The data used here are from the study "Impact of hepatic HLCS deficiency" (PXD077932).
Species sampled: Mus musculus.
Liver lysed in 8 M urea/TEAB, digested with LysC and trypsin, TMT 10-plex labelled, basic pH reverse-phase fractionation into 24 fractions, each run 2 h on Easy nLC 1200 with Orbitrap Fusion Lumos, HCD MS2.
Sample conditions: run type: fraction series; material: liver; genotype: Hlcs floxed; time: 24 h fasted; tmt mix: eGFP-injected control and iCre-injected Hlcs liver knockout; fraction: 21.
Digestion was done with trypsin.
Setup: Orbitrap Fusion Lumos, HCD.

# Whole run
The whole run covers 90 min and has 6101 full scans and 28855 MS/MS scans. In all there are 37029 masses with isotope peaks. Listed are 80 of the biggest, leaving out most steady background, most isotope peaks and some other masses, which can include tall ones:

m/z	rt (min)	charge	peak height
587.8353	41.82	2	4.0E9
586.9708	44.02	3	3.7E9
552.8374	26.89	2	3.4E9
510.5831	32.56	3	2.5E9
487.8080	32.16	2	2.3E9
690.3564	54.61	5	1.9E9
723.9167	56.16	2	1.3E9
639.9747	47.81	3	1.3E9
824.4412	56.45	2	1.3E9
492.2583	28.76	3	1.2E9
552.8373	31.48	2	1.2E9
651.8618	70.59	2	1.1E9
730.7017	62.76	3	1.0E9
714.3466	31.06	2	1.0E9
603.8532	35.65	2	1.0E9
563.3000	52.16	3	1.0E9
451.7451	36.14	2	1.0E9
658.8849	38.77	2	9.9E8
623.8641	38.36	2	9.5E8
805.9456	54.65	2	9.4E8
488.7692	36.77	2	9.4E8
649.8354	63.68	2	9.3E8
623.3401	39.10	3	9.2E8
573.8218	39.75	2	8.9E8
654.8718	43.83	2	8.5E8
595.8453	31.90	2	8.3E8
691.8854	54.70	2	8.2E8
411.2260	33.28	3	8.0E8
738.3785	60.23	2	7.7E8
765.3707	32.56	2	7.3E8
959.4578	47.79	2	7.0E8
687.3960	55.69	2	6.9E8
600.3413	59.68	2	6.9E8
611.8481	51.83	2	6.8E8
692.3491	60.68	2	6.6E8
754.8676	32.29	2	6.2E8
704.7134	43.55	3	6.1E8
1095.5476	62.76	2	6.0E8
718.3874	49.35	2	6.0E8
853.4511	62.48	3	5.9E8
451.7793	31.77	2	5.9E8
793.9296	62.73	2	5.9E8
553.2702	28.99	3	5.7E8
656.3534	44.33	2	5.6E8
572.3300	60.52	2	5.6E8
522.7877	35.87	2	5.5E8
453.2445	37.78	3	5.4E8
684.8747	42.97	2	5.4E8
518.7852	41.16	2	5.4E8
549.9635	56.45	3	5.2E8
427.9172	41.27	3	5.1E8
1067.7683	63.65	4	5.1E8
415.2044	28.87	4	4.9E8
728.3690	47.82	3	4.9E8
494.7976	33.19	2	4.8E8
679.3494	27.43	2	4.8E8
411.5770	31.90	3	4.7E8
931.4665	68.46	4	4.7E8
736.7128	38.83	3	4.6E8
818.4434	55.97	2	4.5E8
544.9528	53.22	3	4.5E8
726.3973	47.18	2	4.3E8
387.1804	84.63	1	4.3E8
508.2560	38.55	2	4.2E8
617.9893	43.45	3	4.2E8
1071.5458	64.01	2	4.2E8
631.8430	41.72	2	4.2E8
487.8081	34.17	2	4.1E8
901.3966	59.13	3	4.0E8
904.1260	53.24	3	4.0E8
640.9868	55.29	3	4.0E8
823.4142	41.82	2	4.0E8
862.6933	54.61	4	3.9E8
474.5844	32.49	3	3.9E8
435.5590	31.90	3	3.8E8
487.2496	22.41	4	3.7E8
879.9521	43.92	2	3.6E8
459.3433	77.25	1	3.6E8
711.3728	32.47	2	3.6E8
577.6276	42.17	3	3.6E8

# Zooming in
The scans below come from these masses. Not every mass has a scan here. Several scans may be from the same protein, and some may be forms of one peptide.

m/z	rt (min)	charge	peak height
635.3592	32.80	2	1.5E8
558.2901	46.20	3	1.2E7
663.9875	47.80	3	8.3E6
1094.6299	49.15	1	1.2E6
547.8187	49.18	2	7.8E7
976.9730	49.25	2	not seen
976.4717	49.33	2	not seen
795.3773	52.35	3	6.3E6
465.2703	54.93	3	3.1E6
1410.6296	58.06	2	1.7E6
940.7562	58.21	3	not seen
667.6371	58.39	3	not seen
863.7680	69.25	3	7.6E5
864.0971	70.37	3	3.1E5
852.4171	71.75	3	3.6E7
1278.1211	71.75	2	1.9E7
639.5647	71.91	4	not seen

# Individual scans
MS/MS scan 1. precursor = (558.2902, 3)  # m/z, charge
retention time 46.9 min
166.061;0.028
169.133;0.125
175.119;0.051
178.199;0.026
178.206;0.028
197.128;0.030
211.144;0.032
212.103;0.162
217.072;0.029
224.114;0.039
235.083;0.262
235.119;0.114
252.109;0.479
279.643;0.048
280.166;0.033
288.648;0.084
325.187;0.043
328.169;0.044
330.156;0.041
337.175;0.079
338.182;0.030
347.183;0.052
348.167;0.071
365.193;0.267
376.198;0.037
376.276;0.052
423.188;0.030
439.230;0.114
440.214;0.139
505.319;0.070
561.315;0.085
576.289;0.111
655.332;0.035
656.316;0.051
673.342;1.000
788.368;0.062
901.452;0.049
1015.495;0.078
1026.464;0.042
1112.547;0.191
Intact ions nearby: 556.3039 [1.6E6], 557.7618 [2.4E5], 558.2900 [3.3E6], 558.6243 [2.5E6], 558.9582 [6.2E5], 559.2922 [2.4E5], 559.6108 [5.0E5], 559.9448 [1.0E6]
Candidate peptides:
#1 NHLPVPNLDPHTYR (near certain, 99%)
Protein: Sulfite oxidase, mitochondrial (Suox, Q8R086)
Peak assignments:
169.133 → int(PV-CO)
175.119 → y1
197.128 → int(PV)
211.144 → int(LP)
212.103 → int(PN)
224.114 → a2
235.083 → b2-NH3
235.119 → int(PH)
252.109 → b2
279.643 → y4-H2O++
288.648 → y4++
325.187 → int(PNL)
328.169 → y5-H2O++
337.175 → y5++
338.182 → y2
347.183 → b3-H2O
348.167 → b3-NH3
365.193 → b3
439.230 → y3
440.214 → int(PNLD)
561.315 → b5
576.289 → y4
655.332 → y5-H2O
656.316 → y5-NH3
673.342 → y5
788.368 → y6
901.452 → y7
1015.495 → y8
1112.547 → y9

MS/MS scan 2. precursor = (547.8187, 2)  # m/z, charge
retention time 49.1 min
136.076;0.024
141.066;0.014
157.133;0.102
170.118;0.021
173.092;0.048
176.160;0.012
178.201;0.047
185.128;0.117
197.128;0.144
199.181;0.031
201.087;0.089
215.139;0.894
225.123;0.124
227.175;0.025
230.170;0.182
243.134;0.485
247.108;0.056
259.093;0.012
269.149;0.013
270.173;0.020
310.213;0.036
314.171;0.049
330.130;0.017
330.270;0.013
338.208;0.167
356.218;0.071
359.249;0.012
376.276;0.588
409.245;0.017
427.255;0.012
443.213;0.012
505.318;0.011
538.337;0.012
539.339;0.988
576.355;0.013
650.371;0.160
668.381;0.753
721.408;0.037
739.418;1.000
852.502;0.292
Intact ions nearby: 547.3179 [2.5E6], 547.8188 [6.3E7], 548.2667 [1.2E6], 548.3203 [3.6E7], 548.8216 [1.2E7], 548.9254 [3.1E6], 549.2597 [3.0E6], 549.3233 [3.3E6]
Candidate peptides:
#1 ELLAEYK[+229.1629] (near certain, 99%)
Protein: Sulfite oxidase, mitochondrial (Suox, Q8R086)
Peak assignments:
136.076 → immonium Y
157.133 → int(LA-CO)
173.092 → int(AE-CO)
185.128 → int(LA)
199.181 → int(LL-CO)
201.087 → int(AE)
215.139 → a2
225.123 → b2-H2O
227.175 → int(LL)
230.170 → intact tag
243.134 → b2
314.171 → int(LAE)
338.208 → b3-H2O
356.218 → b3
359.249 → y1-NH3
376.276 → y1
409.245 → b4-H2O
427.255 → b4
539.339 → y2
650.371 → y3-H2O
668.381 → y3
721.408 → y4-H2O
739.418 → y4
852.502 → y5

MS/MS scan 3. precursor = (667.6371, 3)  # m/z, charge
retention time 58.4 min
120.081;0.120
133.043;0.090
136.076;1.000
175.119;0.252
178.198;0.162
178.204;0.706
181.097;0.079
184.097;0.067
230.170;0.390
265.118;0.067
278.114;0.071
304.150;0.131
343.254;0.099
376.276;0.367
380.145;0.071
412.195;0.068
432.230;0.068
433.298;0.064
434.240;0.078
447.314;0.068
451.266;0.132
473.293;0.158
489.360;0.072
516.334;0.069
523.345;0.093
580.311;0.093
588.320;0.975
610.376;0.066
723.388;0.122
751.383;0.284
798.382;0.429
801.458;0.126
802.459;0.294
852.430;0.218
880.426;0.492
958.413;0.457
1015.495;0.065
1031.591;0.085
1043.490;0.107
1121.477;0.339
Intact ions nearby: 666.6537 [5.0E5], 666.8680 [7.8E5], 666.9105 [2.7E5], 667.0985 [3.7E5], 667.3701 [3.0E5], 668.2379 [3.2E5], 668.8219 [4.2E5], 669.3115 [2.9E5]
Candidate peptides:
#1 K[+229.1629]DDYEYC[+57.0215]MSEYLR (near certain, 98%)
Protein: Geranylgeranyl transferase type-2 subunit beta (Rabggtb, P53612)
Peak assignments:
133.043 → immonium C(cam)
136.076 → immonium Y
175.119 → y1
230.170 → intact tag
380.145 → int(SEY)
434.240 → y3-NH3
451.266 → y3
473.293 → b2
580.311 → y4
588.320 → b3
723.388 → a4
751.383 → b4
798.382 → y6
852.430 → a5
880.426 → b5
958.413 → y7
1015.495 → a6
1043.490 → b6
1121.477 → y8

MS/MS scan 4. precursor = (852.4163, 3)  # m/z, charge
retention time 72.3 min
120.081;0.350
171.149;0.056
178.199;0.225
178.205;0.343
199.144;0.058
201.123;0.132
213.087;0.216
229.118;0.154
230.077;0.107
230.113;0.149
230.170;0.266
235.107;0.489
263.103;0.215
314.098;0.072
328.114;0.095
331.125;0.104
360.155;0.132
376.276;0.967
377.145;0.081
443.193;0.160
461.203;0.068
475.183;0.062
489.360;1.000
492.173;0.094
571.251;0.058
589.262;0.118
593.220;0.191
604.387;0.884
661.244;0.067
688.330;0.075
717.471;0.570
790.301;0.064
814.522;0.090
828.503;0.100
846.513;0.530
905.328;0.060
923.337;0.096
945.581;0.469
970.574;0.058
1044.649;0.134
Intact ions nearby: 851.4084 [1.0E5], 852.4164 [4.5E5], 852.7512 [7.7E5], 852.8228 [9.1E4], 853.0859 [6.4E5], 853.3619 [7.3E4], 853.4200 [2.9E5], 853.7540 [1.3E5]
Candidate peptides:
#1 DFNDTSQDPDFTQVVELDLK[+229.1629] (near certain, 99%)
Protein: Cytoplasmic aconitate hydratase (Aco1, P28271)
Peak assignments:
120.081 → immonium F
171.149 → int(VV-CO)
199.144 → int(VV)
201.123 → int(VE-CO)
213.087 → int(DP)
229.118 → int(VE)
230.077 → int(ND)
230.113 → int(TQ)
230.170 → intact tag
235.107 → a2
263.103 → b2
328.114 → int(DPD)
331.125 → int(NDT)
360.155 → int(PDF)
376.276 → y1
377.145 → b3
461.203 → int(PDFT)
475.183 → int(DPDF)
489.360 → y2
492.173 → b4
589.262 → int(PDFTQ)
593.220 → b5
604.387 → y3
688.330 → int(PDFTQV)
717.471 → y4
790.301 → b7-H2O
828.503 → y5-H2O
846.513 → y5
905.328 → b8-H2O
923.337 → b8
945.581 → y6
1044.649 → y7

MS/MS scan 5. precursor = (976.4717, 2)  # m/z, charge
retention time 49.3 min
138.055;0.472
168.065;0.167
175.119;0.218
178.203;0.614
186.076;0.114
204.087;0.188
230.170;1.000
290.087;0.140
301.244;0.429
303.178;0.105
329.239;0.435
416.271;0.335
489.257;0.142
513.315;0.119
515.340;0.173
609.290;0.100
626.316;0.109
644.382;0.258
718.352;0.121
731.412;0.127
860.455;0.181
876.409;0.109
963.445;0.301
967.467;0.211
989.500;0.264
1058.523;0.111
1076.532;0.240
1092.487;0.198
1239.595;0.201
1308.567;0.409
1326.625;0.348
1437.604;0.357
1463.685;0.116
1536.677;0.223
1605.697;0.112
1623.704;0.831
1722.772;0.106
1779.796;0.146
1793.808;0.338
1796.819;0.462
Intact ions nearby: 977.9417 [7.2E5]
Candidate peptides:
#1 [+229.1629]-VSVESEESYSHWQR (near certain, 99%)
Protein: Sulfite oxidase, mitochondrial (Suox, Q8R086)
Peak assignments:
175.119 → y1
230.170 → intact tag
301.244 → a1
303.178 → y2
329.239 → b1
416.271 → b2
489.257 → y3
515.340 → b3
609.290 → y4-NH3
626.316 → y4
644.382 → b4
731.412 → b5
860.455 → b6
876.409 → y6
963.445 → y7
967.467 → parent-H2O++
989.500 → b7
1058.523 → b8-H2O
1076.532 → b8
1092.487 → y8
1239.595 → b9
1308.567 → y10
1326.625 → b10
1437.604 → y11
1463.685 → b11
1536.677 → y12
1605.697 → y13-H2O
1623.704 → y13

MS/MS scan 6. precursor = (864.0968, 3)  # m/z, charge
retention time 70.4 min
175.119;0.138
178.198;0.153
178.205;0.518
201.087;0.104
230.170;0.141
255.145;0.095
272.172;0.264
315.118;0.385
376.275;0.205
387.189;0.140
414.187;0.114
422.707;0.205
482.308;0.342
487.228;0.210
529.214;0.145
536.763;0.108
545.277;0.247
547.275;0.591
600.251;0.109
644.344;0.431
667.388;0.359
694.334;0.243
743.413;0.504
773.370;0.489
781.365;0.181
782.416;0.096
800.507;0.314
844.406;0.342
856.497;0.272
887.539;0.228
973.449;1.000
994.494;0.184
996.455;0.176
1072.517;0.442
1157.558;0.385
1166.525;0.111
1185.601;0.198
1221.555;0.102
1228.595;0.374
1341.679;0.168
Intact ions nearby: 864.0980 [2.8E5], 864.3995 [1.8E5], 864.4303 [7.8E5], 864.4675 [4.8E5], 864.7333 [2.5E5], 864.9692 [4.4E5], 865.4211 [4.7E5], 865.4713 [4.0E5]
Candidate peptides:
#1 [+229.1629]-AMDPEAEVLLAYEM[+15.9949]N[+0.9840]GQPLPR (near certain, 99%)
Protein: Sulfite oxidase, mitochondrial (Suox, Q8R086)
Peak assignments:
175.119 → y1
201.087 → int(EA)
230.170 → intact tag
255.145 → y2-NH3
272.172 → y2
482.308 → y4
547.275 → b3
667.388 → y6
694.334 → y12-H2O++
773.370 → b5
782.416 → y7
844.406 → b6
973.449 → b7
994.494 → y9-CH4SO
1072.517 → b8
1157.558 → y10-CH4SO
1185.601 → b9
1221.555 → y10
1228.595 → y11-CH4SO
1341.679 → y12-CH4SO

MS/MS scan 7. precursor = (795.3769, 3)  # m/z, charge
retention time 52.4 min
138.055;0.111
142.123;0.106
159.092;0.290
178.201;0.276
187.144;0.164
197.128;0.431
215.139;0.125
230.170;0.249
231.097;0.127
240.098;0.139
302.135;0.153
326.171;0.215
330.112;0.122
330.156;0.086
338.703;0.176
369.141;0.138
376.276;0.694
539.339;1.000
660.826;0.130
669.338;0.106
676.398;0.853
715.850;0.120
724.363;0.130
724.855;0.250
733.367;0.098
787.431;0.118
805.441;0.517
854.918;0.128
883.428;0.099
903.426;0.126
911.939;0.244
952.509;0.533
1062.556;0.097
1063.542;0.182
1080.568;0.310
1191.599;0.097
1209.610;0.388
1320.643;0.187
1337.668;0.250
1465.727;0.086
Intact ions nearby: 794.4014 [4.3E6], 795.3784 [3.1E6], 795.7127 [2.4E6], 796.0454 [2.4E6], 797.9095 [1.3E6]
Candidate peptides:
#1 LTEAM[+15.9949]GGGWQQEQFEHYK[+229.1629] (near certain, 99%)
Protein: Switch-associated protein 70 (Swap70, Q6A028)
Peak assignments:
159.092 → immonium W
187.144 → a2
197.128 → b2-H2O
215.139 → b2
230.170 → intact tag
231.097 → int(TE)
302.135 → int(TEA)
326.171 → b3-H2O
338.703 → y3++
376.276 → y1
539.339 → y2
660.826 → y8-NH3++
669.338 → y8++
676.398 → y3
724.363 → y9-H2O++
724.855 → y9-NH3++
733.367 → y9++
787.431 → y4-H2O
805.441 → y4
854.918 → y11++
883.428 → y12++
903.426 → y13-NH3++
911.939 → y13++
952.509 → y5
1062.556 → y6-H2O
1063.542 → y6-NH3
1080.568 → y6
1191.599 → y7-H2O
1209.610 → y7
1320.643 → y8-NH3
1337.668 → y8
1465.727 → y9

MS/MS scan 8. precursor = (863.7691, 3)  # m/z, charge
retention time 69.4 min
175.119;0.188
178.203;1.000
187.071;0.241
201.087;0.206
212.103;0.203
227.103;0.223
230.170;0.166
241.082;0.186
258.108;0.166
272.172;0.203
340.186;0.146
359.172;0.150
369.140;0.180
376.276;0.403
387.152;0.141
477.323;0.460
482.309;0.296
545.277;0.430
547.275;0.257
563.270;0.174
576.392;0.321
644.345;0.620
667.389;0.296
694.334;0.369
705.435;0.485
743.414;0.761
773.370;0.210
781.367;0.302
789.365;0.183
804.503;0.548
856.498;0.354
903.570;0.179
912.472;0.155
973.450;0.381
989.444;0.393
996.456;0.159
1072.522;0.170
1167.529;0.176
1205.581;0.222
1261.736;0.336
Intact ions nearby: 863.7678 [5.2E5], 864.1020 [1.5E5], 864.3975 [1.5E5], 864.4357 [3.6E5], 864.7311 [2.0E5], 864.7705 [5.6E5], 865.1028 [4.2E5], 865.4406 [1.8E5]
Compared with scan 6, this peptide measures about 0.98 Da lighter. The peaks in common include that scan's b3, b5, b7, b8, y1, y2, y4 and y6.
Candidate peptides:
#1 [+229.1629]-AMDPEAEVLLAYEM[+15.9949]NGQPLPR (toss-up, 55%)
#2 [+229.1629]-AM[+15.9949]DPEAEVLLAYEMNGQPLPR (long shot, 35%)
These differ only in where the modification sits.
Protein: Sulfite oxidase, mitochondrial (Suox, Q8R086)
Peak assignments, taking the likeliest candidate:
175.119 → y1
230.170 → intact tag
272.172 → y2
482.309 → y4
547.275 → b3
667.389 → y6
694.334 → y12-NH3++
773.370 → b5
973.450 → b7
1072.522 → b8

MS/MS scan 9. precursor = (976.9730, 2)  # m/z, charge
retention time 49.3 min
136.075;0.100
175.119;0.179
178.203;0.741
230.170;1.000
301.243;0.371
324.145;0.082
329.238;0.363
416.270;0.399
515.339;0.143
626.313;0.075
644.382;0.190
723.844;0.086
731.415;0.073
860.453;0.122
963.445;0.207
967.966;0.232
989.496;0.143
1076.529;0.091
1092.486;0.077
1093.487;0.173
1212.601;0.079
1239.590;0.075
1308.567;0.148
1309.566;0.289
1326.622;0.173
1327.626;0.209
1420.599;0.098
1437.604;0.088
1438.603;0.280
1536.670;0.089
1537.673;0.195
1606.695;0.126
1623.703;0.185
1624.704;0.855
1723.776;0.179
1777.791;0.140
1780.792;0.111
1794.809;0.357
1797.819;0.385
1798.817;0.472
Candidate peptides:
#1 [+229.1629]-VSVESEESYSHWQR as its M+1 isotope (near certain, 99%)
Protein: Sulfite oxidase, mitochondrial (Suox, Q8R086)
Peak assignments:
136.075 → immonium Y
175.119 → y1
230.170 → intact tag
301.243 → a1
324.145 → int(HW)
329.238 → b1
416.270 → b2
515.339 → b3
626.313 → y4
644.382 → b4
731.415 → b5
860.453 → b6
963.445 → y7
967.966 → parent-NH3++
989.496 → b7
1076.529 → b8
1092.486 → y8
1093.487 → y8 iso1
1239.590 → b9
1308.567 → y10
1309.566 → y10 iso1
1326.622 → b10
1327.626 → b10 iso1
1437.604 → y11
1438.603 → y11 iso1
1536.670 → y12
1537.673 → y12 iso1
1623.703 → y13
1624.704 → y13 iso1

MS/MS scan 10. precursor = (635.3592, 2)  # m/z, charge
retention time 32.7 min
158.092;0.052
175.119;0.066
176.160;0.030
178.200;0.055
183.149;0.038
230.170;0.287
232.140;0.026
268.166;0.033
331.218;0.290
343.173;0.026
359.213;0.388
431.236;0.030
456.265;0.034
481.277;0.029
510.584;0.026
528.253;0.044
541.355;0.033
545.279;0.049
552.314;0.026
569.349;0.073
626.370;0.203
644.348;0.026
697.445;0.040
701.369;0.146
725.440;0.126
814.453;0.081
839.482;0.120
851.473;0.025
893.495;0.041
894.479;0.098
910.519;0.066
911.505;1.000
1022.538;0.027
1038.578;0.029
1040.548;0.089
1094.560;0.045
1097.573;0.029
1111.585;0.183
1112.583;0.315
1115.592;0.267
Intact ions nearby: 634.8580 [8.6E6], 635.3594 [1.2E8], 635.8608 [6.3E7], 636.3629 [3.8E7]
Candidate peptides:
#1 [+229.1629]-EPLGVNAQGR (near certain, 99%)
Protein: Cytoplasmic aconitate hydratase (Aco1, P28271)
Peak assignments:
158.092 → y1-NH3
175.119 → y1
230.170 → intact tag
232.140 → y2
268.166 → int(PLG)
331.218 → a1
343.173 → y3-NH3
359.213 → b1
431.236 → y4
456.265 → b2
481.277 → int(PLGVN)
528.253 → y5-NH3
541.355 → a3
545.279 → y5
552.314 → int(PLGVNA)
569.349 → b3
626.370 → b4
644.348 → y6
697.445 → a5
701.369 → y7
725.440 → b5
814.453 → y8
839.482 → b6
893.495 → b7-NH3
894.479 → y9-NH3
910.519 → b7
911.505 → y9
1038.578 → b8

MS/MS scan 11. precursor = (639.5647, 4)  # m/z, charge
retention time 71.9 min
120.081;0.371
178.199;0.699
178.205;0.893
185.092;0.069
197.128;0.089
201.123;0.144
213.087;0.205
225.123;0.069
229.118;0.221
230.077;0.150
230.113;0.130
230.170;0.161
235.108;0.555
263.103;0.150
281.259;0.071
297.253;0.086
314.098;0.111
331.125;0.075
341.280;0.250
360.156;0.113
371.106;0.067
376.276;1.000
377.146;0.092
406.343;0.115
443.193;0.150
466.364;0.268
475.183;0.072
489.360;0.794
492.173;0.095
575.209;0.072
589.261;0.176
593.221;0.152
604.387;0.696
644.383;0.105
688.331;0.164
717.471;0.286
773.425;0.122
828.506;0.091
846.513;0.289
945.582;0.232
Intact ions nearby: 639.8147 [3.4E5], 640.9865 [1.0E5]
Same neutral mass as scan 4, at another charge and at about the same time. Shared peaks include scan 4's b4, b5, y1, y2, y3, y4, y5 and y6.
Candidate peptides:
#1 DFNDTSQDPDFTQVVELDLK[+229.1629] (near certain, 99%)
Protein: Cytoplasmic aconitate hydratase (Aco1, P28271)
Peak assignments:
120.081 → immonium F
185.092 → int(DP-CO)
201.123 → int(VE-CO)
213.087 → int(DP)
229.118 → int(VE)
230.077 → int(ND)
230.113 → int(TQ)
230.170 → intact tag
235.108 → a2
263.103 → b2
331.125 → int(NDT)
360.156 → int(PDF)
376.276 → y1
377.146 → b3
475.183 → int(DPDF)
489.360 → y2
492.173 → b4
575.209 → b5-H2O
589.261 → int(PDFTQ)
593.221 → b5
604.387 → y3
688.331 → int(PDFTQV)
717.471 → y4
828.506 → y5-H2O
846.513 → y5
945.582 → y6

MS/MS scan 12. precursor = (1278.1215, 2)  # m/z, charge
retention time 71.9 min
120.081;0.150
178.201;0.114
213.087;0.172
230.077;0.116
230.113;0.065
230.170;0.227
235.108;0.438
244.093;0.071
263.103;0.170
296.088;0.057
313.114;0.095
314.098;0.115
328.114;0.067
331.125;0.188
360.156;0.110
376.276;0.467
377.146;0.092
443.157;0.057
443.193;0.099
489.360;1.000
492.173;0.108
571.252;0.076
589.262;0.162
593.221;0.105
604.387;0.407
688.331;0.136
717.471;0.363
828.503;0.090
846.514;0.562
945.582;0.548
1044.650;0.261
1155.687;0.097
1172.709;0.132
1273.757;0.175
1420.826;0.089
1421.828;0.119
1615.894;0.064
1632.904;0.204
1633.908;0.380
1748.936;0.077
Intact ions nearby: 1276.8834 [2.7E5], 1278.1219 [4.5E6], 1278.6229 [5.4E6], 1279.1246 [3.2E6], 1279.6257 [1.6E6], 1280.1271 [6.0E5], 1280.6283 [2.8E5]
Same neutral mass as scan 11, at another charge and at about the same time. The peaks in common include scan 11's b4, b5, y1, y2, y3, y4, y5 and y6.
Candidate peptides:
#1 DFNDTSQDPDFTQVVELDLK[+229.1629] (near certain, 99%)
Protein: Cytoplasmic aconitate hydratase (Aco1, P28271)
Peak assignments:
120.081 → immonium F
213.087 → int(DP)
230.077 → int(ND)
230.113 → int(TQ)
230.170 → intact tag
235.108 → a2
244.093 → int(QD)
263.103 → b2
313.114 → int(NDT-H2O)
328.114 → int(DPD)
331.125 → int(NDT)
360.156 → int(PDF)
376.276 → y1
377.146 → b3
489.360 → y2
492.173 → b4
589.262 → int(PDFTQ)
593.221 → b5
604.387 → y3
688.331 → int(PDFTQV)
717.471 → y4
828.503 → y5-H2O
846.514 → y5
945.582 → y6
1044.650 → y7
1155.687 → y8-NH3
1172.709 → y8
1273.757 → y9
1420.826 → y10
1421.828 → y10 iso1
1632.904 → y12
1633.908 → y12 iso1

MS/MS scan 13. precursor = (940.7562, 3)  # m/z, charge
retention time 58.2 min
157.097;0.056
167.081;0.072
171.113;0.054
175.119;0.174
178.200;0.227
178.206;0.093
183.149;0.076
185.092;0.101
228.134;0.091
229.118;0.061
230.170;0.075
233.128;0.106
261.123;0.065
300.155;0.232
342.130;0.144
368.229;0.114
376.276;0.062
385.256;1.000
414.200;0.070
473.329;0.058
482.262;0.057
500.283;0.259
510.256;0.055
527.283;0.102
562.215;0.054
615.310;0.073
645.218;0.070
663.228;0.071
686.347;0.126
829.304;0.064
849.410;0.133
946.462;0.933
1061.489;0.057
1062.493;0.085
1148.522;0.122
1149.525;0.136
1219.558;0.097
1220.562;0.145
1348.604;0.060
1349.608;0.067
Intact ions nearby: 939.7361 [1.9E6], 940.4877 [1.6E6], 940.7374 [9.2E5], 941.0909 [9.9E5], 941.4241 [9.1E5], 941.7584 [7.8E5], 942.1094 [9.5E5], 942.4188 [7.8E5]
Candidate peptides:
#1 IGELNPEDSM[+15.9949]SPSVEASDPYADDPIR (very likely, 90%)
Protein: Sulfite oxidase, mitochondrial (Suox, Q8R086)
Peak assignments:
157.097 → int(SP-CO)
167.081 → int(SP-H2O)
171.113 → b2
175.119 → y1
185.092 → int(SP)
228.134 → int(LN)
229.118 → int(VE)
233.128 → int(PY-CO)
261.123 → int(PY)
300.155 → b3
342.130 → int(PED)
368.229 → y3-NH3
385.256 → y3
414.200 → int(GELN)
500.283 → y4
510.256 → b5-NH3
527.283 → b5
562.215 → int(PYADD)
615.310 → y5
663.228 → int(PEDSM[+15.9949]S)
686.347 → y6
849.410 → y7
946.462 → y8
1061.489 → y9
1148.522 → y10
1149.525 → y10 iso1
1219.558 → y11
1220.562 → y11 iso1
1348.604 → y12
1349.608 → y12 iso1

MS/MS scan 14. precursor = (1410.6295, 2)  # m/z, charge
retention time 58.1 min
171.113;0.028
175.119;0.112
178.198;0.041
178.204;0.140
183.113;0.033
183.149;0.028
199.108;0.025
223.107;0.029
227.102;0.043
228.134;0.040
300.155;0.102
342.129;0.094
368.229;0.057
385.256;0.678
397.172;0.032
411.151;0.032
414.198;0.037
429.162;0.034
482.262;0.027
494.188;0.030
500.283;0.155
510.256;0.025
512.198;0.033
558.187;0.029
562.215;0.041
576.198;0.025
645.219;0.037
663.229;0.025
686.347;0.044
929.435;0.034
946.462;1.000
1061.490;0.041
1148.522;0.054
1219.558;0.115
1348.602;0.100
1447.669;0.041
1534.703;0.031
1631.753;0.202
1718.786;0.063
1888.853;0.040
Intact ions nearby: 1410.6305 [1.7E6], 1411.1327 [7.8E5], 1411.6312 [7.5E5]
The same neutral mass as scan 13, in a different charge state and at about the same time. Shared peaks include scan 13's y3, y4, y6, y8, y9, y10, y11 and y12.
Candidate peptides:
#1 IGELNPEDSM[+15.9949]SPSVEASDPYADDPIR (very likely, 95%)
Protein: Sulfite oxidase, mitochondrial (Suox, Q8R086)
Peak assignments:
171.113 → b2
175.119 → y1
199.108 → int(PE-CO)
227.102 → int(PE)
228.134 → int(LN)
300.155 → b3
342.129 → int(PED)
368.229 → y3-NH3
385.256 → y3
414.198 → int(GELN)
429.162 → int(PEDS)
500.283 → y4
510.256 → b5-NH3
562.215 → int(PYADD)
576.198 → int(PEDSM[+15.9949])
663.229 → int(PEDSM[+15.9949]S)
686.347 → y6
929.435 → y8-NH3
946.462 → y8
1061.490 → y9
1148.522 → y10
1219.558 → y11
1348.602 → y12
1447.669 → y13
1534.703 → y14
1631.753 → y15
1718.786 → y16
1888.853 → y18-CH4SO

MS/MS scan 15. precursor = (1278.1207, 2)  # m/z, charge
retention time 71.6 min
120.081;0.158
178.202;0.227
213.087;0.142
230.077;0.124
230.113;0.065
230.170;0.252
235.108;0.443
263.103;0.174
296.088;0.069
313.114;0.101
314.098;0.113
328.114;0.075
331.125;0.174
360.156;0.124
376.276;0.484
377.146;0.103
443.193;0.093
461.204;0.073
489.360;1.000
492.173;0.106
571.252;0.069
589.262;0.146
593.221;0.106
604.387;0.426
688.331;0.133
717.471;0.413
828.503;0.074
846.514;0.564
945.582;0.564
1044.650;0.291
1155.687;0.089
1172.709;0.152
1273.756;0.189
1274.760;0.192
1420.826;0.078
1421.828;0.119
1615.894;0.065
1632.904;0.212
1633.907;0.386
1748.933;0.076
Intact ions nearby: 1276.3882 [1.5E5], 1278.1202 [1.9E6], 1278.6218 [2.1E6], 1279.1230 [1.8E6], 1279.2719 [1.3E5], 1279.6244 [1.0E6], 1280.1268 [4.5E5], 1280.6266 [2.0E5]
The same neutral mass as scan 4, in a different charge state. Shared peaks include that scan's b5, y1, y2, y3, y4, y5, y6 and y7.
Candidate peptides:
#1 DFNDTSQDPDFTQVVELDLK[+229.1629] (near certain, 99%)
Protein: Cytoplasmic aconitate hydratase (Aco1, P28271)
Peak assignments:
120.081 → immonium F
213.087 → int(DP)
230.077 → int(ND)
230.113 → int(TQ)
230.170 → intact tag
235.108 → a2
263.103 → b2
313.114 → int(NDT-H2O)
328.114 → int(DPD)
331.125 → int(NDT)
360.156 → int(PDF)
376.276 → y1
377.146 → b3
461.204 → int(PDFT)
489.360 → y2
492.173 → b4
589.262 → int(PDFTQ)
593.221 → b5
604.387 → y3
688.331 → int(PDFTQV)
717.471 → y4
828.503 → y5-H2O
846.514 → y5
945.582 → y6
1044.650 → y7
1155.687 → y8-NH3
1172.709 → y8
1273.756 → y9
1274.760 → y9 iso1
1420.826 → y10
1421.828 → y10 iso1
1632.904 → y12
1633.907 → y12 iso1

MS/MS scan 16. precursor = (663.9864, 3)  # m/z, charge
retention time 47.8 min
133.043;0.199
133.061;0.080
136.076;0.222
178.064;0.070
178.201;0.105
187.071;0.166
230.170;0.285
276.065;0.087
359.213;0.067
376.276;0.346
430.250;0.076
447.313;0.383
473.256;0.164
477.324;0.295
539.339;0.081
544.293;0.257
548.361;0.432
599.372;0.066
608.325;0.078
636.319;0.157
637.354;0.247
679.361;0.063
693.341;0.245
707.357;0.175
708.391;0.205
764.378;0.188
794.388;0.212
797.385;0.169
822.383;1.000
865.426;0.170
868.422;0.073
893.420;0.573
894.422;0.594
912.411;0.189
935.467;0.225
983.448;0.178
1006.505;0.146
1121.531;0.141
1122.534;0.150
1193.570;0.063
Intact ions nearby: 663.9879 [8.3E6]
Candidate peptides:
#1 DC[+57.0215]HHLGIQNNFDYK[+229.1629] (toss-up, 60%)
#2 other (toss-up, 40%)
Protein: Deoxynucleoside triphosphate triphosphohydrolase SAMHD1 (Samhd1, Q60710), if the peptide is right
Peak assignments:
133.043 → immonium C(cam)
136.076 → immonium Y
230.170 → intact tag
276.065 → b2
376.276 → y1
539.339 → y2

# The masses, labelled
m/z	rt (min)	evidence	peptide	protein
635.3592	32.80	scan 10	[+229.1629]-EPLGVNAQGR	Aco1
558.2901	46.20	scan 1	NHLPVPNLDPHTYR	Suox
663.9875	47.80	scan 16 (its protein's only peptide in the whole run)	DC[+57.0215]HHLGIQNNFDYK[+229.1629] (uncertain)	Samhd1, if the peptide is right (rests on one peptide)
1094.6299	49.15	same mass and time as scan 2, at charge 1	ELLAEYK[+229.1629]	Suox
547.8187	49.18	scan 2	ELLAEYK[+229.1629]	Suox
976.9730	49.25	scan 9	[+229.1629]-VSVESEESYSHWQR as its M+1 isotope	Suox
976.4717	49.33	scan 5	[+229.1629]-VSVESEESYSHWQR	Suox
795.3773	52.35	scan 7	LTEAM[+15.9949]GGGWQQEQFEHYK[+229.1629]	Swap70
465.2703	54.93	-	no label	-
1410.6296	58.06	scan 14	IGELNPEDSM[+15.9949]SPSVEASDPYADDPIR	Suox
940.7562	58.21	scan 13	IGELNPEDSM[+15.9949]SPSVEASDPYADDPIR	Suox
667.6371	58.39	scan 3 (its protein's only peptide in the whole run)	K[+229.1629]DDYEYC[+57.0215]MSEYLR	Rabggtb (rests on one peptide)
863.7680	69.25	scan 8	[+229.1629]-AMDPEAEVLLAYEM[+15.9949]NGQPLPR (site uncertain)	Suox
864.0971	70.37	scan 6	[+229.1629]-AMDPEAEVLLAYEM[+15.9949]N[+0.9840]GQPLPR	Suox
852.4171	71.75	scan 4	DFNDTSQDPDFTQVVELDLK[+229.1629]	Aco1
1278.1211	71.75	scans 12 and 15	DFNDTSQDPDFTQVVELDLK[+229.1629]	Aco1
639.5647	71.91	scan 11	DFNDTSQDPDFTQVVELDLK[+229.1629]	Aco1

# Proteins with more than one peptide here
- Scans 1, 2, 5, 6, 8, 9, 13 and 14: 5 peptides of Sulfite oxidase, mitochondrial (Suox, Q8R086). These scans cover residues 151-183, 219-232, 340-360 and 385-398 of its 546 residues.
- Scans 4, 10, 11, 12 and 15: 2 peptides of Cytoplasmic aconitate hydratase (Aco1, P28271). These scans cover residues 345-364 and 573-582 of its 889 residues.